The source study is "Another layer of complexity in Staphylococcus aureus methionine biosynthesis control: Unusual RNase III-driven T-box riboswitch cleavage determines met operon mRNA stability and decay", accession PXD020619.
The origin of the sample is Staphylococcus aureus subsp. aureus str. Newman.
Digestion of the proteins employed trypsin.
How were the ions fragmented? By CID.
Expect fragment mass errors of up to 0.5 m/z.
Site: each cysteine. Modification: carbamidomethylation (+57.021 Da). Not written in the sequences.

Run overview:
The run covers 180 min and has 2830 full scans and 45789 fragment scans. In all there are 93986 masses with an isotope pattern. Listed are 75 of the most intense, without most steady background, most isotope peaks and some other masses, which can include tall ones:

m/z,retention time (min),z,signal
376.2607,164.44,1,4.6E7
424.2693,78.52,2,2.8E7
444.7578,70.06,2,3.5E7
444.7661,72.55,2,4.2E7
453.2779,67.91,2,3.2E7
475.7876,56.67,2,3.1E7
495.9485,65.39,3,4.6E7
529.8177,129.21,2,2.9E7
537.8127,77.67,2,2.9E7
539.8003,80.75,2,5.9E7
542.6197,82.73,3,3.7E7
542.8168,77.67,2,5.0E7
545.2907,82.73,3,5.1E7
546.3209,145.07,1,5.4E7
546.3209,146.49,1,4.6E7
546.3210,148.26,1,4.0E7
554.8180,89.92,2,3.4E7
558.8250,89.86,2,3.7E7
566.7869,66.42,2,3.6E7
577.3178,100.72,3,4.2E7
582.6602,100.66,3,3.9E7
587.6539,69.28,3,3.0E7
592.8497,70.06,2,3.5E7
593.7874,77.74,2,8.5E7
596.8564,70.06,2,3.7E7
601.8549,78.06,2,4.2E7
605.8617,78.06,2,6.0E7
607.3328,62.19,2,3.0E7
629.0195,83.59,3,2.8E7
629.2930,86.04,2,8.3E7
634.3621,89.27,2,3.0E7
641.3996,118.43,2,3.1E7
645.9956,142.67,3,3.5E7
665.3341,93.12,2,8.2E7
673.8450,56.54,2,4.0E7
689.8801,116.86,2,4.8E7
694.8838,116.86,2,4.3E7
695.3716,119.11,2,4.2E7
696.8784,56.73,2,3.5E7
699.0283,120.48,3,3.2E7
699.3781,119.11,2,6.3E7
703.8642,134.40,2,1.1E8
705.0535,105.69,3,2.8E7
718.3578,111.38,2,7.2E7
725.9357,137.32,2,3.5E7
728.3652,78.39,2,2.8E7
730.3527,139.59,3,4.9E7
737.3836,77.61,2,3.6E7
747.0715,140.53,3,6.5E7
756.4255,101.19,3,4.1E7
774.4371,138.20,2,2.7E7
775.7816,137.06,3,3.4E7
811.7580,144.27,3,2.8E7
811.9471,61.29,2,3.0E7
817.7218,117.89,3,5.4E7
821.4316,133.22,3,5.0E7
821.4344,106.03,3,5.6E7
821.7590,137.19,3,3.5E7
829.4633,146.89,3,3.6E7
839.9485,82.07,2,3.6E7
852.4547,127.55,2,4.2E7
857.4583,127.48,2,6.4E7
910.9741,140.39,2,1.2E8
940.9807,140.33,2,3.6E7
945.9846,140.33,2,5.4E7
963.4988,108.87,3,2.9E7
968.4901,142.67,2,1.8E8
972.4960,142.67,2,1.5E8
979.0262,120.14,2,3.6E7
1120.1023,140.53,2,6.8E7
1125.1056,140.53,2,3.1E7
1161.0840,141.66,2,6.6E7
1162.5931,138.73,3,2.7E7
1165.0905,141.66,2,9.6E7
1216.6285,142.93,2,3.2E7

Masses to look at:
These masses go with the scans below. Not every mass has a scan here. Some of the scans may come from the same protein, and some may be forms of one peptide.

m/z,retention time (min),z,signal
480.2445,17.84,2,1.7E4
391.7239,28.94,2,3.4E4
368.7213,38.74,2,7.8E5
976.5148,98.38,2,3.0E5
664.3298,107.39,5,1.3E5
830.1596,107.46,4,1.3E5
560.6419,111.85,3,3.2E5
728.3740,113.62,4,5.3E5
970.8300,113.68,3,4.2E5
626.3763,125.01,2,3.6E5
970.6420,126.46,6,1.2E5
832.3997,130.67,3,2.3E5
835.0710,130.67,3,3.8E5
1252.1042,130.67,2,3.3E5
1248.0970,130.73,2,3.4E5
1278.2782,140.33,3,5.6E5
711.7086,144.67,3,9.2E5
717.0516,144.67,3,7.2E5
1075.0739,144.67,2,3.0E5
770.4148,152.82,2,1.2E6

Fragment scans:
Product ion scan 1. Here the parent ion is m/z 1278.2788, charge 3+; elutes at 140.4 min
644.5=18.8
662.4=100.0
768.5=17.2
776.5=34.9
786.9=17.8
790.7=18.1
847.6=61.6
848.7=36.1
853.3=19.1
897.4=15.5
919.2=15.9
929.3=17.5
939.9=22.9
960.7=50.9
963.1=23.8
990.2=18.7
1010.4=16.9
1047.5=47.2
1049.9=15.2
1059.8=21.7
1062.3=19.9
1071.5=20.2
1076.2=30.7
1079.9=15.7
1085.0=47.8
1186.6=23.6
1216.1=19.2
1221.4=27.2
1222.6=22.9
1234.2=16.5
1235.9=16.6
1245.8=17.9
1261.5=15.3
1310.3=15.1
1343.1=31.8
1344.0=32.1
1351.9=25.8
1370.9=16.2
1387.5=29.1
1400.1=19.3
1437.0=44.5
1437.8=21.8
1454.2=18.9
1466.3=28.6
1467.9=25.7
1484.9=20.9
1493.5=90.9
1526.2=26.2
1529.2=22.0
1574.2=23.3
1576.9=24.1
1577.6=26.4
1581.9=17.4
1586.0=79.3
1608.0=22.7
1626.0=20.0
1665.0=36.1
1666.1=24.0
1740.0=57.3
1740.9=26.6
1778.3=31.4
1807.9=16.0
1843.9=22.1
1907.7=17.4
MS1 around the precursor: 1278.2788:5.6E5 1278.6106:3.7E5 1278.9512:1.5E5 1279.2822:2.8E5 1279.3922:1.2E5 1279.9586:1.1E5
Explained peaks:
662.4	y_6
776.5	y_7
847.6	y_8
960.7	y_9
1059.8	y_10
1245.8	y_12
1608.0	y_15
1665.0	y_16
963.1	y_18^2
1047.5	y_20^2
1526.2	y_28^2
1740.0	b_14
919.2	b_15^2
1351.9	b_23^2
1387.5	b_24^2
1437.0	b_25^2
1493.5	b_26^2
1529.2	b_27^2
1586.0	b_28^2
1807.9	b_32^2
644.5	y_6-H2O
1576.9	b_28-H2O^2
848.7	y_8 13C
1666.1	y_16 13C
1740.9	b_14 13C
Best hit: YENFDIRNDDTLENPAFLGNTFDAVIANPPYSAK selected as M+1
Est. probability: 30%
Competing matches: YENFDIRNDDTLEN[+0.9840]PAFLGNTFDAVIANPPYSAK (confidence 20%); YENFDIRN[+0.9840]DDTLENPAFLGNTFDAVIANPPYSAK (confidence 15%); YEN[+0.9840]FDIRNDDTLENPAFLGNTFDAVIANPPYSAK (confidence 15%)

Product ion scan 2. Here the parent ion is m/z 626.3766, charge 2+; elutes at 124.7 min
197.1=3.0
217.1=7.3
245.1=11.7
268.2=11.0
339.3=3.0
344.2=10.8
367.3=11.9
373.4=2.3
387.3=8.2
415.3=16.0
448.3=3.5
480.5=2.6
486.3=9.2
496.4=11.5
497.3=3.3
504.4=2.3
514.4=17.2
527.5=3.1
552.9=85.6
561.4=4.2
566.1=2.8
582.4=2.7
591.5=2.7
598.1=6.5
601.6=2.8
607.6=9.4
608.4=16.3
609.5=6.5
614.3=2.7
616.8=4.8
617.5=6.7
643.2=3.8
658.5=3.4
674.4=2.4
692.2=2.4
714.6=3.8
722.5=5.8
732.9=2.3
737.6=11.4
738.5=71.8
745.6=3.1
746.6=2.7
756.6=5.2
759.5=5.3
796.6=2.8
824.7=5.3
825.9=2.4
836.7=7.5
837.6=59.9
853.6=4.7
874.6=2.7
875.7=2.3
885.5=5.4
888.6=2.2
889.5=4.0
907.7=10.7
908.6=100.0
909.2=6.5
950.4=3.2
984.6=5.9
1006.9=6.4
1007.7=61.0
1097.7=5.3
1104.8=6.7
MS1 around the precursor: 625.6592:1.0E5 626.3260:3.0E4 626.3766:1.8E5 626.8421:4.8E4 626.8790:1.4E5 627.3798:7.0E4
Explained peaks:
268.2	y_2
367.3	y_3
496.4	y_4
738.5	y_6
837.6	y_7
908.6	y_8
1007.7	y_9
504.4	y_9^2
1104.8	y_10
552.9	y_10^2
245.1	b_2
344.2	b_3
415.3	b_4
514.4	b_5
756.6	b_7
885.5	b_8
984.6	b_9
1097.7	b_10
608.4	y_5-NH3
387.3	a_4
486.3	a_5
617.5	precursor-H2O^2
497.3	y_4 13C
Best hit: FPVAVIEEVLK[+8.0142]
Est. probability: 99%

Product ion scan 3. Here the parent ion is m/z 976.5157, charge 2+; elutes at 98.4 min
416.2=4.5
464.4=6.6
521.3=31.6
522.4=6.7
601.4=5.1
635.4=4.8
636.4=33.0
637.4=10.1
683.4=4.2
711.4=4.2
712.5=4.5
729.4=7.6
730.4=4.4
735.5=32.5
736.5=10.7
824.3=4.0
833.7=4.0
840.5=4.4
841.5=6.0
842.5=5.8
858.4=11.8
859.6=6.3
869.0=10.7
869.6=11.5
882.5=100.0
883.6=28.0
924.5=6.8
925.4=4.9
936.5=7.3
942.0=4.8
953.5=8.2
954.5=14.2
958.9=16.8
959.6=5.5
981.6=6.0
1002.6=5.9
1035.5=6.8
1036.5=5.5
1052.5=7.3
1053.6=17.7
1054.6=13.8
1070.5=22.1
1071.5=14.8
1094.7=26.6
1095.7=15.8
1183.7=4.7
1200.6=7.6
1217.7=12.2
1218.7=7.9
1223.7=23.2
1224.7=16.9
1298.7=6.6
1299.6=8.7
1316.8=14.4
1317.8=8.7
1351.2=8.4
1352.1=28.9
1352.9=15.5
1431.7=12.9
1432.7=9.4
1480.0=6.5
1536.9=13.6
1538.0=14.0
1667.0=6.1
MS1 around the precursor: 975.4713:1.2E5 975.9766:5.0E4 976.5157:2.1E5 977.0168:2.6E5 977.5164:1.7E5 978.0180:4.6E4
Explained peaks:
464.4	y_4
521.3	y_5
636.4	y_6
735.5	y_7
882.5	y_8
981.6	y_9
1094.7	y_10
1223.7	y_11
1480.0	y_13
1536.9	y_14
833.7	y_15^2
869.0	y_16^2
416.2	b_4
601.4	b_6
729.4	b_7
858.4	b_8
1070.5	b_10
1217.7	b_11
1316.8	b_12
1431.7	b_13
711.4	b_7-H2O
840.5	b_8-H2O
841.5	b_8-NH3
953.5	b_9-H2O
954.5	b_9-NH3
1052.5	b_10-H2O
1053.6	b_10-NH3
1200.6	b_11-NH3
1298.7	b_12-H2O
1299.6	b_12-NH3
1667.0	b_16-H2O
522.4	y_5 13C
637.4	y_6 13C
730.4	b_7 13C
736.5	y_7 13C
859.6	b_8 13C
883.6	y_8 13C
1054.6	b_10-NH3 13C
1071.5	b_10 13C
1095.7	y_10 13C
1218.7	b_11 13C
1224.7	y_11 13C
1317.8	b_12 13C
1432.7	b_13 13C
1538.0	y_14 13C
Best hit: TNAEGQQEIVFVDGPVIK[+8.0142]
Est. probability: 99%

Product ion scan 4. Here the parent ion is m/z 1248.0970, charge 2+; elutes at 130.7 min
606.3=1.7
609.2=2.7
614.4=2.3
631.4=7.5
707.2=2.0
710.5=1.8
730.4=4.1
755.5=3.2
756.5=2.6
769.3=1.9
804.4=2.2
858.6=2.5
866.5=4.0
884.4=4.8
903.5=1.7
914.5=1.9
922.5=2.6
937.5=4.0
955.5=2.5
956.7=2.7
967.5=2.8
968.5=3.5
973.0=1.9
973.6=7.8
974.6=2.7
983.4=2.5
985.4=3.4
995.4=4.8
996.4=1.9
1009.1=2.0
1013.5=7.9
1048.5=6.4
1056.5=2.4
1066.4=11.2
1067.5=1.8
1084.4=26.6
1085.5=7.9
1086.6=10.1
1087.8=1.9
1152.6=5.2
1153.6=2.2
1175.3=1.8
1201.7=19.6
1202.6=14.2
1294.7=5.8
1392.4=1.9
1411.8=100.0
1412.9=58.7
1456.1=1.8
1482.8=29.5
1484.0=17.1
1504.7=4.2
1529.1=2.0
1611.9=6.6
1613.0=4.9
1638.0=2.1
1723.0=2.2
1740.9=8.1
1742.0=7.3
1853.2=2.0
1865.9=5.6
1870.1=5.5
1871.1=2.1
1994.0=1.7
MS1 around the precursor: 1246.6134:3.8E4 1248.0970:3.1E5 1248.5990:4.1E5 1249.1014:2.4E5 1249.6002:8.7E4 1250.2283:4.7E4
Explained peaks:
631.4	y_5
730.4	y_6
858.6	y_7
973.6	y_8
1086.6	y_9
1201.7	y_10
1411.8	y_12
1482.8	y_13
1611.9	y_14
1740.9	y_15
1009.1	y_17^2
755.5	b_6
884.4	b_7
1013.5	b_8
1084.4	b_9
1294.7	b_11
614.4	y_5-NH3
955.5	y_8-H2O
1723.0	y_15-H2O
866.5	b_7-H2O
995.4	b_8-H2O
1066.4	b_9-H2O
1504.7	b_13-H2O
985.4	a_8
1056.5	a_9
974.6	y_8 13C
1085.5	b_9 13C
1087.8	y_9 13C
1202.6	y_10 13C
1412.9	y_12 13C
1484.0	y_13 13C
1613.0	y_14 13C
1742.0	y_15 13C
Best hit: YVDTFEEEAPIDLDQVQQDLK
Est. probability: 99%

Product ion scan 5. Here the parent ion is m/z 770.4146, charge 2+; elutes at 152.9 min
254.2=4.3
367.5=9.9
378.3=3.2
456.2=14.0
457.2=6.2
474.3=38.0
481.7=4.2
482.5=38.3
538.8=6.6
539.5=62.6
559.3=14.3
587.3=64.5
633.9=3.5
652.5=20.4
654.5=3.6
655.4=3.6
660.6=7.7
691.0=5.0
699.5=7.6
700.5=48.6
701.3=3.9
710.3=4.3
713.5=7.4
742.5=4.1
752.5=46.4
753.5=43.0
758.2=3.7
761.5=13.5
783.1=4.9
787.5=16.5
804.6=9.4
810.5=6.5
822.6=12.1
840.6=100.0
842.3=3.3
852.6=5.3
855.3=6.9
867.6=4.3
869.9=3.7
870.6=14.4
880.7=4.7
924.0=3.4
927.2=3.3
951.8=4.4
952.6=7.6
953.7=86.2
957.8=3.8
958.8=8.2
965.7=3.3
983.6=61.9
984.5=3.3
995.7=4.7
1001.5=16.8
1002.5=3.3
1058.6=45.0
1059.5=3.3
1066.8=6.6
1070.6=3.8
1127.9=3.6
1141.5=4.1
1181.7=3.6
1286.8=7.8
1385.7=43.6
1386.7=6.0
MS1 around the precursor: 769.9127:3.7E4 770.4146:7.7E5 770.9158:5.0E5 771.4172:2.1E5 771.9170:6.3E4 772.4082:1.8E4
Explained peaks: -
Best hit: none found

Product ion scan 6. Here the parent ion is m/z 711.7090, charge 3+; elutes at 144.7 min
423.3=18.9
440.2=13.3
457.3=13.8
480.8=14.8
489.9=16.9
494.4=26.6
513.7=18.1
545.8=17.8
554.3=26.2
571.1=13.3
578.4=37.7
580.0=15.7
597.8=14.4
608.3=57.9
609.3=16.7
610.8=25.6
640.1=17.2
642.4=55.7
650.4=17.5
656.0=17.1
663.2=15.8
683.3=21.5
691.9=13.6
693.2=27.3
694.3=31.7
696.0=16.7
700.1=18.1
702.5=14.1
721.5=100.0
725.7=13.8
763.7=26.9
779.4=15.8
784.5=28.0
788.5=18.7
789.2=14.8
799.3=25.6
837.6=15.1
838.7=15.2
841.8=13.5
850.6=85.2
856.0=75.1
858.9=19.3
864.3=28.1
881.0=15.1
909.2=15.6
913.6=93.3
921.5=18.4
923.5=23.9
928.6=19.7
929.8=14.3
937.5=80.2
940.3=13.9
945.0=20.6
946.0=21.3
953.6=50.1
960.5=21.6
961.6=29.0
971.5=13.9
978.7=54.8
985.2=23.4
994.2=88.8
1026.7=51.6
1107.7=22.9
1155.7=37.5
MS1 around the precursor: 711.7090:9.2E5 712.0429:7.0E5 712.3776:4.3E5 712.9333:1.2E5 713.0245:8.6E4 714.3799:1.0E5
Explained peaks:
423.3	y_3
494.4	y_4
608.3	y_5
721.5	y_6
850.6	y_7
978.7	y_8
489.9	y_8^2
1107.7	y_9
554.3	y_9^2
953.6	y_16^2
784.5	b_7
913.6	b_8
457.3	b_8^2
1026.7	b_9
1155.7	b_10
578.4	b_10^2
642.4	b_11^2
763.7	b_13^2
856.0	b_15^2
937.5	b_16^2
994.2	b_17^2
961.6	y_8-NH3
985.2	b_17-H2O^2
609.3	y_5 13C
Best hit: NIDKEIAEIEQEINAYLK
Est. probability: 99%

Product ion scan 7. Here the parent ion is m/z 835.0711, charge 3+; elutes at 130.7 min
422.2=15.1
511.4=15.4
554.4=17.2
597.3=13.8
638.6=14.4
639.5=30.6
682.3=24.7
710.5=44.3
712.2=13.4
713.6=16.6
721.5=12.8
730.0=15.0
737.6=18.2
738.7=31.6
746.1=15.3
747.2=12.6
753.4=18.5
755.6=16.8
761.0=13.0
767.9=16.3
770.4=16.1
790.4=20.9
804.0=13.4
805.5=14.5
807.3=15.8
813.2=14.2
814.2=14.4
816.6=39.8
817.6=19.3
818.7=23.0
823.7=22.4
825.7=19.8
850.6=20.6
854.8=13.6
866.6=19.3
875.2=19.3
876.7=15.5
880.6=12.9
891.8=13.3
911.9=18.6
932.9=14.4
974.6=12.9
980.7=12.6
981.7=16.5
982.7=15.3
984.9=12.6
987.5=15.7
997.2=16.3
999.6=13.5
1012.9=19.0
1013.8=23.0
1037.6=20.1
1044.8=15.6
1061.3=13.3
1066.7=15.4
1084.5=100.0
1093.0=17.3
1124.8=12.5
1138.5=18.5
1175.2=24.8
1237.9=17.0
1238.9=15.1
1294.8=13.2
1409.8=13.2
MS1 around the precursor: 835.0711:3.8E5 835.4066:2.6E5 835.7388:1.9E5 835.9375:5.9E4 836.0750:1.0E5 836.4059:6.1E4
Against scan 4, the neutral mass is about 8.01 Da heavier. The peaks in common include that scan's b_6, b_9 and b_11. Moved by the same mass: that scan's y_5 to 639.5, y_6 to 738.7, y_7 to 866.6, y_8 to 981.7.
Explained peaks:
511.4	y_4
639.5	y_5
738.7	y_6
866.6	y_7
981.7	y_8
710.5	y_12^2
746.1	y_13^2
875.2	y_15^2
755.6	b_6
1084.5	b_9
1294.8	b_11
1409.8	b_12
997.2	b_17^2
1061.3	b_18^2
1175.2	b_20^2
721.5	y_6-NH3
Best hit: YVDTFEEEAPIDLDQVQQDLK[+8.0142]
Est. probability: 99%

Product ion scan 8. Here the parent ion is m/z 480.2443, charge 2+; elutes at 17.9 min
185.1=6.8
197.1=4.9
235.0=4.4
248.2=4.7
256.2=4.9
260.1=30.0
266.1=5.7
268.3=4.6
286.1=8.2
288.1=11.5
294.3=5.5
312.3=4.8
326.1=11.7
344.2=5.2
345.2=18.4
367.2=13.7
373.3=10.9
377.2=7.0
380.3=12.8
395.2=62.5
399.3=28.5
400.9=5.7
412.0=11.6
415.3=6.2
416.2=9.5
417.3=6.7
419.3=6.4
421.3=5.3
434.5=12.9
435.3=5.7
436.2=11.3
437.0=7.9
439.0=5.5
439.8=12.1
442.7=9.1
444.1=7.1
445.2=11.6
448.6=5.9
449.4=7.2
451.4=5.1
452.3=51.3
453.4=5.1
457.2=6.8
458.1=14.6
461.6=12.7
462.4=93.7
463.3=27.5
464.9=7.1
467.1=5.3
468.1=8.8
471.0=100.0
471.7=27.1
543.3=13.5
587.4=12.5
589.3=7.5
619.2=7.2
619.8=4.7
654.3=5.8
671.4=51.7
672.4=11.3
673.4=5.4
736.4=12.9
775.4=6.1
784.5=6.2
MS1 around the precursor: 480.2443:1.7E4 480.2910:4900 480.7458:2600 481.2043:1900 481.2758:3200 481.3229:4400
Explained peaks:
185.1	y_1
373.3	y_3
589.3	y_5
736.4	y_6
458.1	b_4
587.4	b_5
775.4	b_7
671.4	b_6-NH3
471.0	precursor-H2O^2
672.4	b_6-NH3 13C
Best hit: GR[+10.0083]FSETSR[+10.0083]
Est. probability: 99%

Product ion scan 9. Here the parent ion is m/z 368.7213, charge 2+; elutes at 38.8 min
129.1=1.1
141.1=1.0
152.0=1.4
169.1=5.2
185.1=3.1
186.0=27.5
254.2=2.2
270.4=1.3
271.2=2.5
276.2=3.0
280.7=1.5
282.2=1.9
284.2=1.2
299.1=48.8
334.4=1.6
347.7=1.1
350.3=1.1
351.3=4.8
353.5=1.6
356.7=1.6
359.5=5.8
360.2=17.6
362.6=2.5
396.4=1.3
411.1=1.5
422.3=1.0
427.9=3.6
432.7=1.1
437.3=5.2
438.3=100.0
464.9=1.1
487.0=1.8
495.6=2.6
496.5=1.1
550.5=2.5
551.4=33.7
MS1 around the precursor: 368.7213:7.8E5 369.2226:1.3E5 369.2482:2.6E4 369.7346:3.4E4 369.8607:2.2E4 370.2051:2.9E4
Explained peaks:
185.1	y_1
438.3	y_4
551.4	y_5
276.2	y_5^2
186.0	b_2
299.1	b_3
169.1	b_2-NH3
271.2	a_3
Best hit: GQIPGVR[+10.0083]
Est. probability: 99%

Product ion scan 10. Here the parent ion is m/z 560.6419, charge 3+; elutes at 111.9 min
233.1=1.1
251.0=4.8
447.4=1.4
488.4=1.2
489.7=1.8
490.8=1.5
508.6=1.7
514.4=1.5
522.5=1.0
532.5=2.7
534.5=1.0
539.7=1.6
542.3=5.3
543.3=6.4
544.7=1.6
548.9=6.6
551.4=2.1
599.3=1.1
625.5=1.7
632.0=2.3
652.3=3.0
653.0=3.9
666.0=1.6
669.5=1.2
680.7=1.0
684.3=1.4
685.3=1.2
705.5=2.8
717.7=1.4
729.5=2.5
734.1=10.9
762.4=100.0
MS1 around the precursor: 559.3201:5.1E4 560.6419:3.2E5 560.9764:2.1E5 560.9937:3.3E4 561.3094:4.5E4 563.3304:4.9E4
Explained peaks:
632.0	y_10^2
705.5	y_11^2
734.1	y_12^2
762.4	y_13^2
532.5	b_6
Best hit: GVGGFNTILK[+8.0142]EIEER[+10.0083]
Est. probability: 99%

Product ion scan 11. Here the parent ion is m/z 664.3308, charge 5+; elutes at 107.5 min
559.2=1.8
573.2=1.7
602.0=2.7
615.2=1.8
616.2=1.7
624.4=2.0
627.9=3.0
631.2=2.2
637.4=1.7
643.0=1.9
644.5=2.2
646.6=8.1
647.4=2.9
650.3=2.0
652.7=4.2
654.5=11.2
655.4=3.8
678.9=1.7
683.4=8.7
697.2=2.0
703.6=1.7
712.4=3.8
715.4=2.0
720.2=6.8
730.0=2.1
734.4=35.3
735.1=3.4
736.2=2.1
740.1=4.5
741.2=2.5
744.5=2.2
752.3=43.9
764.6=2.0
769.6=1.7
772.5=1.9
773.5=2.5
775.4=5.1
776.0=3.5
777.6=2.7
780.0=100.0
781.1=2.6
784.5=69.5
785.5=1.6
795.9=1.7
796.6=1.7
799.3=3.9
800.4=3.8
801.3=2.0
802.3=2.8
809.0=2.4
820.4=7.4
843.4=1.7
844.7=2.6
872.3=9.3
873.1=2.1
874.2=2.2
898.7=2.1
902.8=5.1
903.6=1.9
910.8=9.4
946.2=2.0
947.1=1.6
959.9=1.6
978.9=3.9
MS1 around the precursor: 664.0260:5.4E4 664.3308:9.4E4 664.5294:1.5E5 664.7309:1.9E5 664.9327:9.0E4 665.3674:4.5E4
Explained peaks:
799.3	y_6
872.3	y_22^3
910.8	y_23^3 or y_14-NH3^2
Best hit: AIEAGFDGVEIHGANHYLIHQFVSPYYNR
Est. probability: 90%

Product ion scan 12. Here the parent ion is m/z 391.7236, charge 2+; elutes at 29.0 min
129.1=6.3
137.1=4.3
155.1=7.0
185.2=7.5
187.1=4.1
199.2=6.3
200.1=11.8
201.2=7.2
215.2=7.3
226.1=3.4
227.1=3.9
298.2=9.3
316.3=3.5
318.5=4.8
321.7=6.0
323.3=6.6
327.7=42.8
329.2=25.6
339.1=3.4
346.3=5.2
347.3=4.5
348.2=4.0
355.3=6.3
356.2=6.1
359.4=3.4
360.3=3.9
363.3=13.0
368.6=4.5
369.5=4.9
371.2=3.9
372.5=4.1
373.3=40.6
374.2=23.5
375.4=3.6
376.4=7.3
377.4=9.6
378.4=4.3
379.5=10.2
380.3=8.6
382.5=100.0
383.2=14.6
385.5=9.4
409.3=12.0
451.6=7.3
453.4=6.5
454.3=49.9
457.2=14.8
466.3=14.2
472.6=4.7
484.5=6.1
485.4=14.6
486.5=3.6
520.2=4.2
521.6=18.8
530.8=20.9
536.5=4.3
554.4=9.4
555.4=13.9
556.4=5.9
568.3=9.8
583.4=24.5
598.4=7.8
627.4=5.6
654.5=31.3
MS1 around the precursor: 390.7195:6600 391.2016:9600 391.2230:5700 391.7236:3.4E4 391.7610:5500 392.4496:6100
Explained peaks:
185.2	y_1
298.2	y_2
454.3	y_4
583.4	y_5
654.5	y_6
327.7	y_6^2
363.3	y_7^2
129.1	b_2
200.1	b_3
329.2	b_4
485.4	b_6
598.4	b_7
380.3	y_3-NH3
382.5	precursor-H2O^2
486.5	b_6 13C
Best hit: GAAEGVIR[+10.0083]
Est. probability: 99%

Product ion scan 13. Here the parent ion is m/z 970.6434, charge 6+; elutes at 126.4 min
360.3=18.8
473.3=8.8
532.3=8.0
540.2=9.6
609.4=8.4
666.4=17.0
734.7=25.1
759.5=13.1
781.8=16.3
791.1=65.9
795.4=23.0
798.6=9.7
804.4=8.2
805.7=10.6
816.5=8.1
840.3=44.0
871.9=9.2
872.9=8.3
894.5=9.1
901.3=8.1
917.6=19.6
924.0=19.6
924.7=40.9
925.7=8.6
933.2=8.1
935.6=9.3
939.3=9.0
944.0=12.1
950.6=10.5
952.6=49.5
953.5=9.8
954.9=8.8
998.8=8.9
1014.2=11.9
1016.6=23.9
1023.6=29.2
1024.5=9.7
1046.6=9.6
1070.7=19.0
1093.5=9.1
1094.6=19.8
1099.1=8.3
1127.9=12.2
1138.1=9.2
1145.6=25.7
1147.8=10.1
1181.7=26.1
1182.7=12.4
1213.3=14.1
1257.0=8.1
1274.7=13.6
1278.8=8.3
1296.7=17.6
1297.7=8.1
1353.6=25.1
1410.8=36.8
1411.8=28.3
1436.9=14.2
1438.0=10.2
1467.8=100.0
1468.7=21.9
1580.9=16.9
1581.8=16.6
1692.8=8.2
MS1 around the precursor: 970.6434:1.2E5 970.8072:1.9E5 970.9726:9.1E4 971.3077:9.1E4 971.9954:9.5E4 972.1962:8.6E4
Explained peaks: -
Best hit: no peptide assigned

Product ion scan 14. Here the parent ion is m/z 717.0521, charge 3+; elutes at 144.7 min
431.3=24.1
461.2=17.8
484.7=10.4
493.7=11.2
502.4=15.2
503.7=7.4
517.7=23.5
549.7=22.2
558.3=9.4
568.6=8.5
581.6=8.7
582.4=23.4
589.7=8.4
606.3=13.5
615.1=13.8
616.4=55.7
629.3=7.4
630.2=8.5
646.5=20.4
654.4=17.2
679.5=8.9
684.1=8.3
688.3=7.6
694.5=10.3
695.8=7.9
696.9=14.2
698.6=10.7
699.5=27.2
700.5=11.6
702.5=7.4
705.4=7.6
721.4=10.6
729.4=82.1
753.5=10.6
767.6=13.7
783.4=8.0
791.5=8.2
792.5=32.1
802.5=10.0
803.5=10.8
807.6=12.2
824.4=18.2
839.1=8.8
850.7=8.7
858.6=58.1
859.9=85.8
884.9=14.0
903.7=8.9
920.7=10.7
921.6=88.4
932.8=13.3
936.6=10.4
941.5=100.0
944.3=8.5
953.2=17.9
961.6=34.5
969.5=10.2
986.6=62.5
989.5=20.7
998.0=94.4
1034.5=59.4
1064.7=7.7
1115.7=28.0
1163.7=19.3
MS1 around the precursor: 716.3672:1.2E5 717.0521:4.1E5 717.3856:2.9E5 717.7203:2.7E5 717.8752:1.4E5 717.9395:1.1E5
Explained peaks:
431.3	y_3
502.4	y_4
616.4	y_5
729.4	y_6
858.6	y_7
986.6	y_8
1115.7	y_9
558.3	y_9^2
615.1	y_10^2
679.5	y_11^2
961.6	y_16^2
721.4	b_6
792.5	b_7
921.6	b_8
1034.5	b_9
1163.7	b_10
582.4	b_10^2
646.5	b_11^2
767.6	b_13^2
824.4	b_14^2
859.9	b_15^2
941.5	b_16^2
998.0	b_17^2
Best hit: NIDK[+8.0142]EIAEIEQEINAYLK[+8.0142]
Est. probability: 99%

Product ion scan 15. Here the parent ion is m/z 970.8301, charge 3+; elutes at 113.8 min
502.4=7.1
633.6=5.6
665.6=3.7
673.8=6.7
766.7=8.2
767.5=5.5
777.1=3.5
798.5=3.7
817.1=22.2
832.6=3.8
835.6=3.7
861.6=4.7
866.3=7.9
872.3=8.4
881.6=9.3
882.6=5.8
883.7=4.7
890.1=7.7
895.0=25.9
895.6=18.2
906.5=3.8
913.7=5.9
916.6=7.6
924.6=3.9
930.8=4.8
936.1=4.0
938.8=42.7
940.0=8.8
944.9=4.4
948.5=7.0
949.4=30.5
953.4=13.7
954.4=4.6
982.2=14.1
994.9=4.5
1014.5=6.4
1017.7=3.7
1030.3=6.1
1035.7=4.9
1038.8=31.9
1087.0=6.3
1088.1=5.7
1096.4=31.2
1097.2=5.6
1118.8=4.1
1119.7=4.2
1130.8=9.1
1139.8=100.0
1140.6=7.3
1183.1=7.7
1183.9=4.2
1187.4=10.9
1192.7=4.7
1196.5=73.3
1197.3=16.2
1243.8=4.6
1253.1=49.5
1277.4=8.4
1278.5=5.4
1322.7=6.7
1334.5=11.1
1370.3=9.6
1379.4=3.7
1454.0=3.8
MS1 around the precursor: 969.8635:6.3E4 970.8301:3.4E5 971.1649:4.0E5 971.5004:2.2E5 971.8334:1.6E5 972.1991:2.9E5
Explained peaks:
1118.8	y_10
766.7	y_14^2
817.1	y_15^2
895.0	y_17^2
938.8	y_18^2
982.2	y_19^2
1038.8	y_20^2
1096.4	y_21^2
1139.8	y_22^2
1196.5	y_23^2
1253.1	y_24^2
1334.5	y_25^2
948.5	b_9
1035.7	b_10
1130.8	y_22-H2O^2
1187.4	y_23-H2O^2 or y_23-NH3^2
Best hit: TAAYLLSDLSSGVTGENIHVDSGFHAIK[+8.0142]
Est. probability: 99%

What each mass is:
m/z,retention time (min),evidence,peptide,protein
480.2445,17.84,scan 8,GR[+10.0083]FSETSR[+10.0083],Enoyl-[acyl-carrier-protein] reductase [NADPH] (A0A0H3K7V7)
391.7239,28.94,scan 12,GAAEGVIR[+10.0083],hsdM
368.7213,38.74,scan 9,GQIPGVR[+10.0083],rpsZ
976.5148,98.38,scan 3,TNAEGQQEIVFVDGPVIK[+8.0142],SAV1409
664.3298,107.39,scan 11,AIEAGFDGVEIHGANHYLIHQFVSPYYNR,NADH-dependent flavin oxidoreductase (A0A0H3KBS1)
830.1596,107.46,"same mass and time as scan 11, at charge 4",AIEAGFDGVEIHGANHYLIHQFVSPYYNR,NADH-dependent flavin oxidoreductase (A0A0H3KBS1)
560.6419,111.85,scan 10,GVGGFNTILK[+8.0142]EIEER[+10.0083],Enoyl-[acyl-carrier-protein] reductase [NADPH] (A0A0H3K7V7)
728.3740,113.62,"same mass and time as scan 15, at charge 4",TAAYLLSDLSSGVTGENIHVDSGFHAIK[+8.0142],Enoyl-[acyl-carrier-protein] reductase [NADPH] (A0A0H3K7V7)
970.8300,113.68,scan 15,TAAYLLSDLSSGVTGENIHVDSGFHAIK[+8.0142],Enoyl-[acyl-carrier-protein] reductase [NADPH] (A0A0H3K7V7)
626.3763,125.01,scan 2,FPVAVIEEVLK[+8.0142],NADH-dependent flavin oxidoreductase (A0A0H3KBS1)
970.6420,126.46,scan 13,unknown,-
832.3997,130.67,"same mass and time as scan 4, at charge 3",YVDTFEEEAPIDLDQVQQDLK,hsdM
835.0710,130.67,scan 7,YVDTFEEEAPIDLDQVQQDLK[+8.0142],hsdM
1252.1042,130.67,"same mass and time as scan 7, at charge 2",YVDTFEEEAPIDLDQVQQDLK[+8.0142],hsdM
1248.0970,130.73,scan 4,YVDTFEEEAPIDLDQVQQDLK,hsdM
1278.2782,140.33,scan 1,YENFDIRNDDTLENPAFLGNTFDAVIANPPYSAK selected as M+1 (only a guess),"hsdM, if the peptide is right"
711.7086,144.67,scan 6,NIDKEIAEIEQEINAYLK,hsdM
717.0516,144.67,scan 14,NIDK[+8.0142]EIAEIEQEINAYLK[+8.0142],hsdM
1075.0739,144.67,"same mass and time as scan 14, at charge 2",NIDK[+8.0142]EIAEIEQEINAYLK[+8.0142],hsdM
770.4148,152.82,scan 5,unknown,-

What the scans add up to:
- Scans 2 and 11: 2 peptides of NADH-dependent flavin oxidoreductase (NWMN_0826, A0A0H3KBS1). These scans cover residues 163-191 and 202-212 of its 375 residues.
- Scans 4, 6, 7, 12 and 14: 3 peptides of site-specific DNA-methyltransferase (adenine-specific) (hsdM, A0A0H3K971). These scans cover residues 423-430 and 533-571 of its 579 residues. Scan 1 may belong here too.
- Scans 8, 10 and 15: 3 peptides of Enoyl-[acyl-carrier-protein] reductase [NADPH] (NWMN_0881, A0A0H3K7V7). These scans cover residues 104-111, 200-214 and 229-256 of its 256 residues.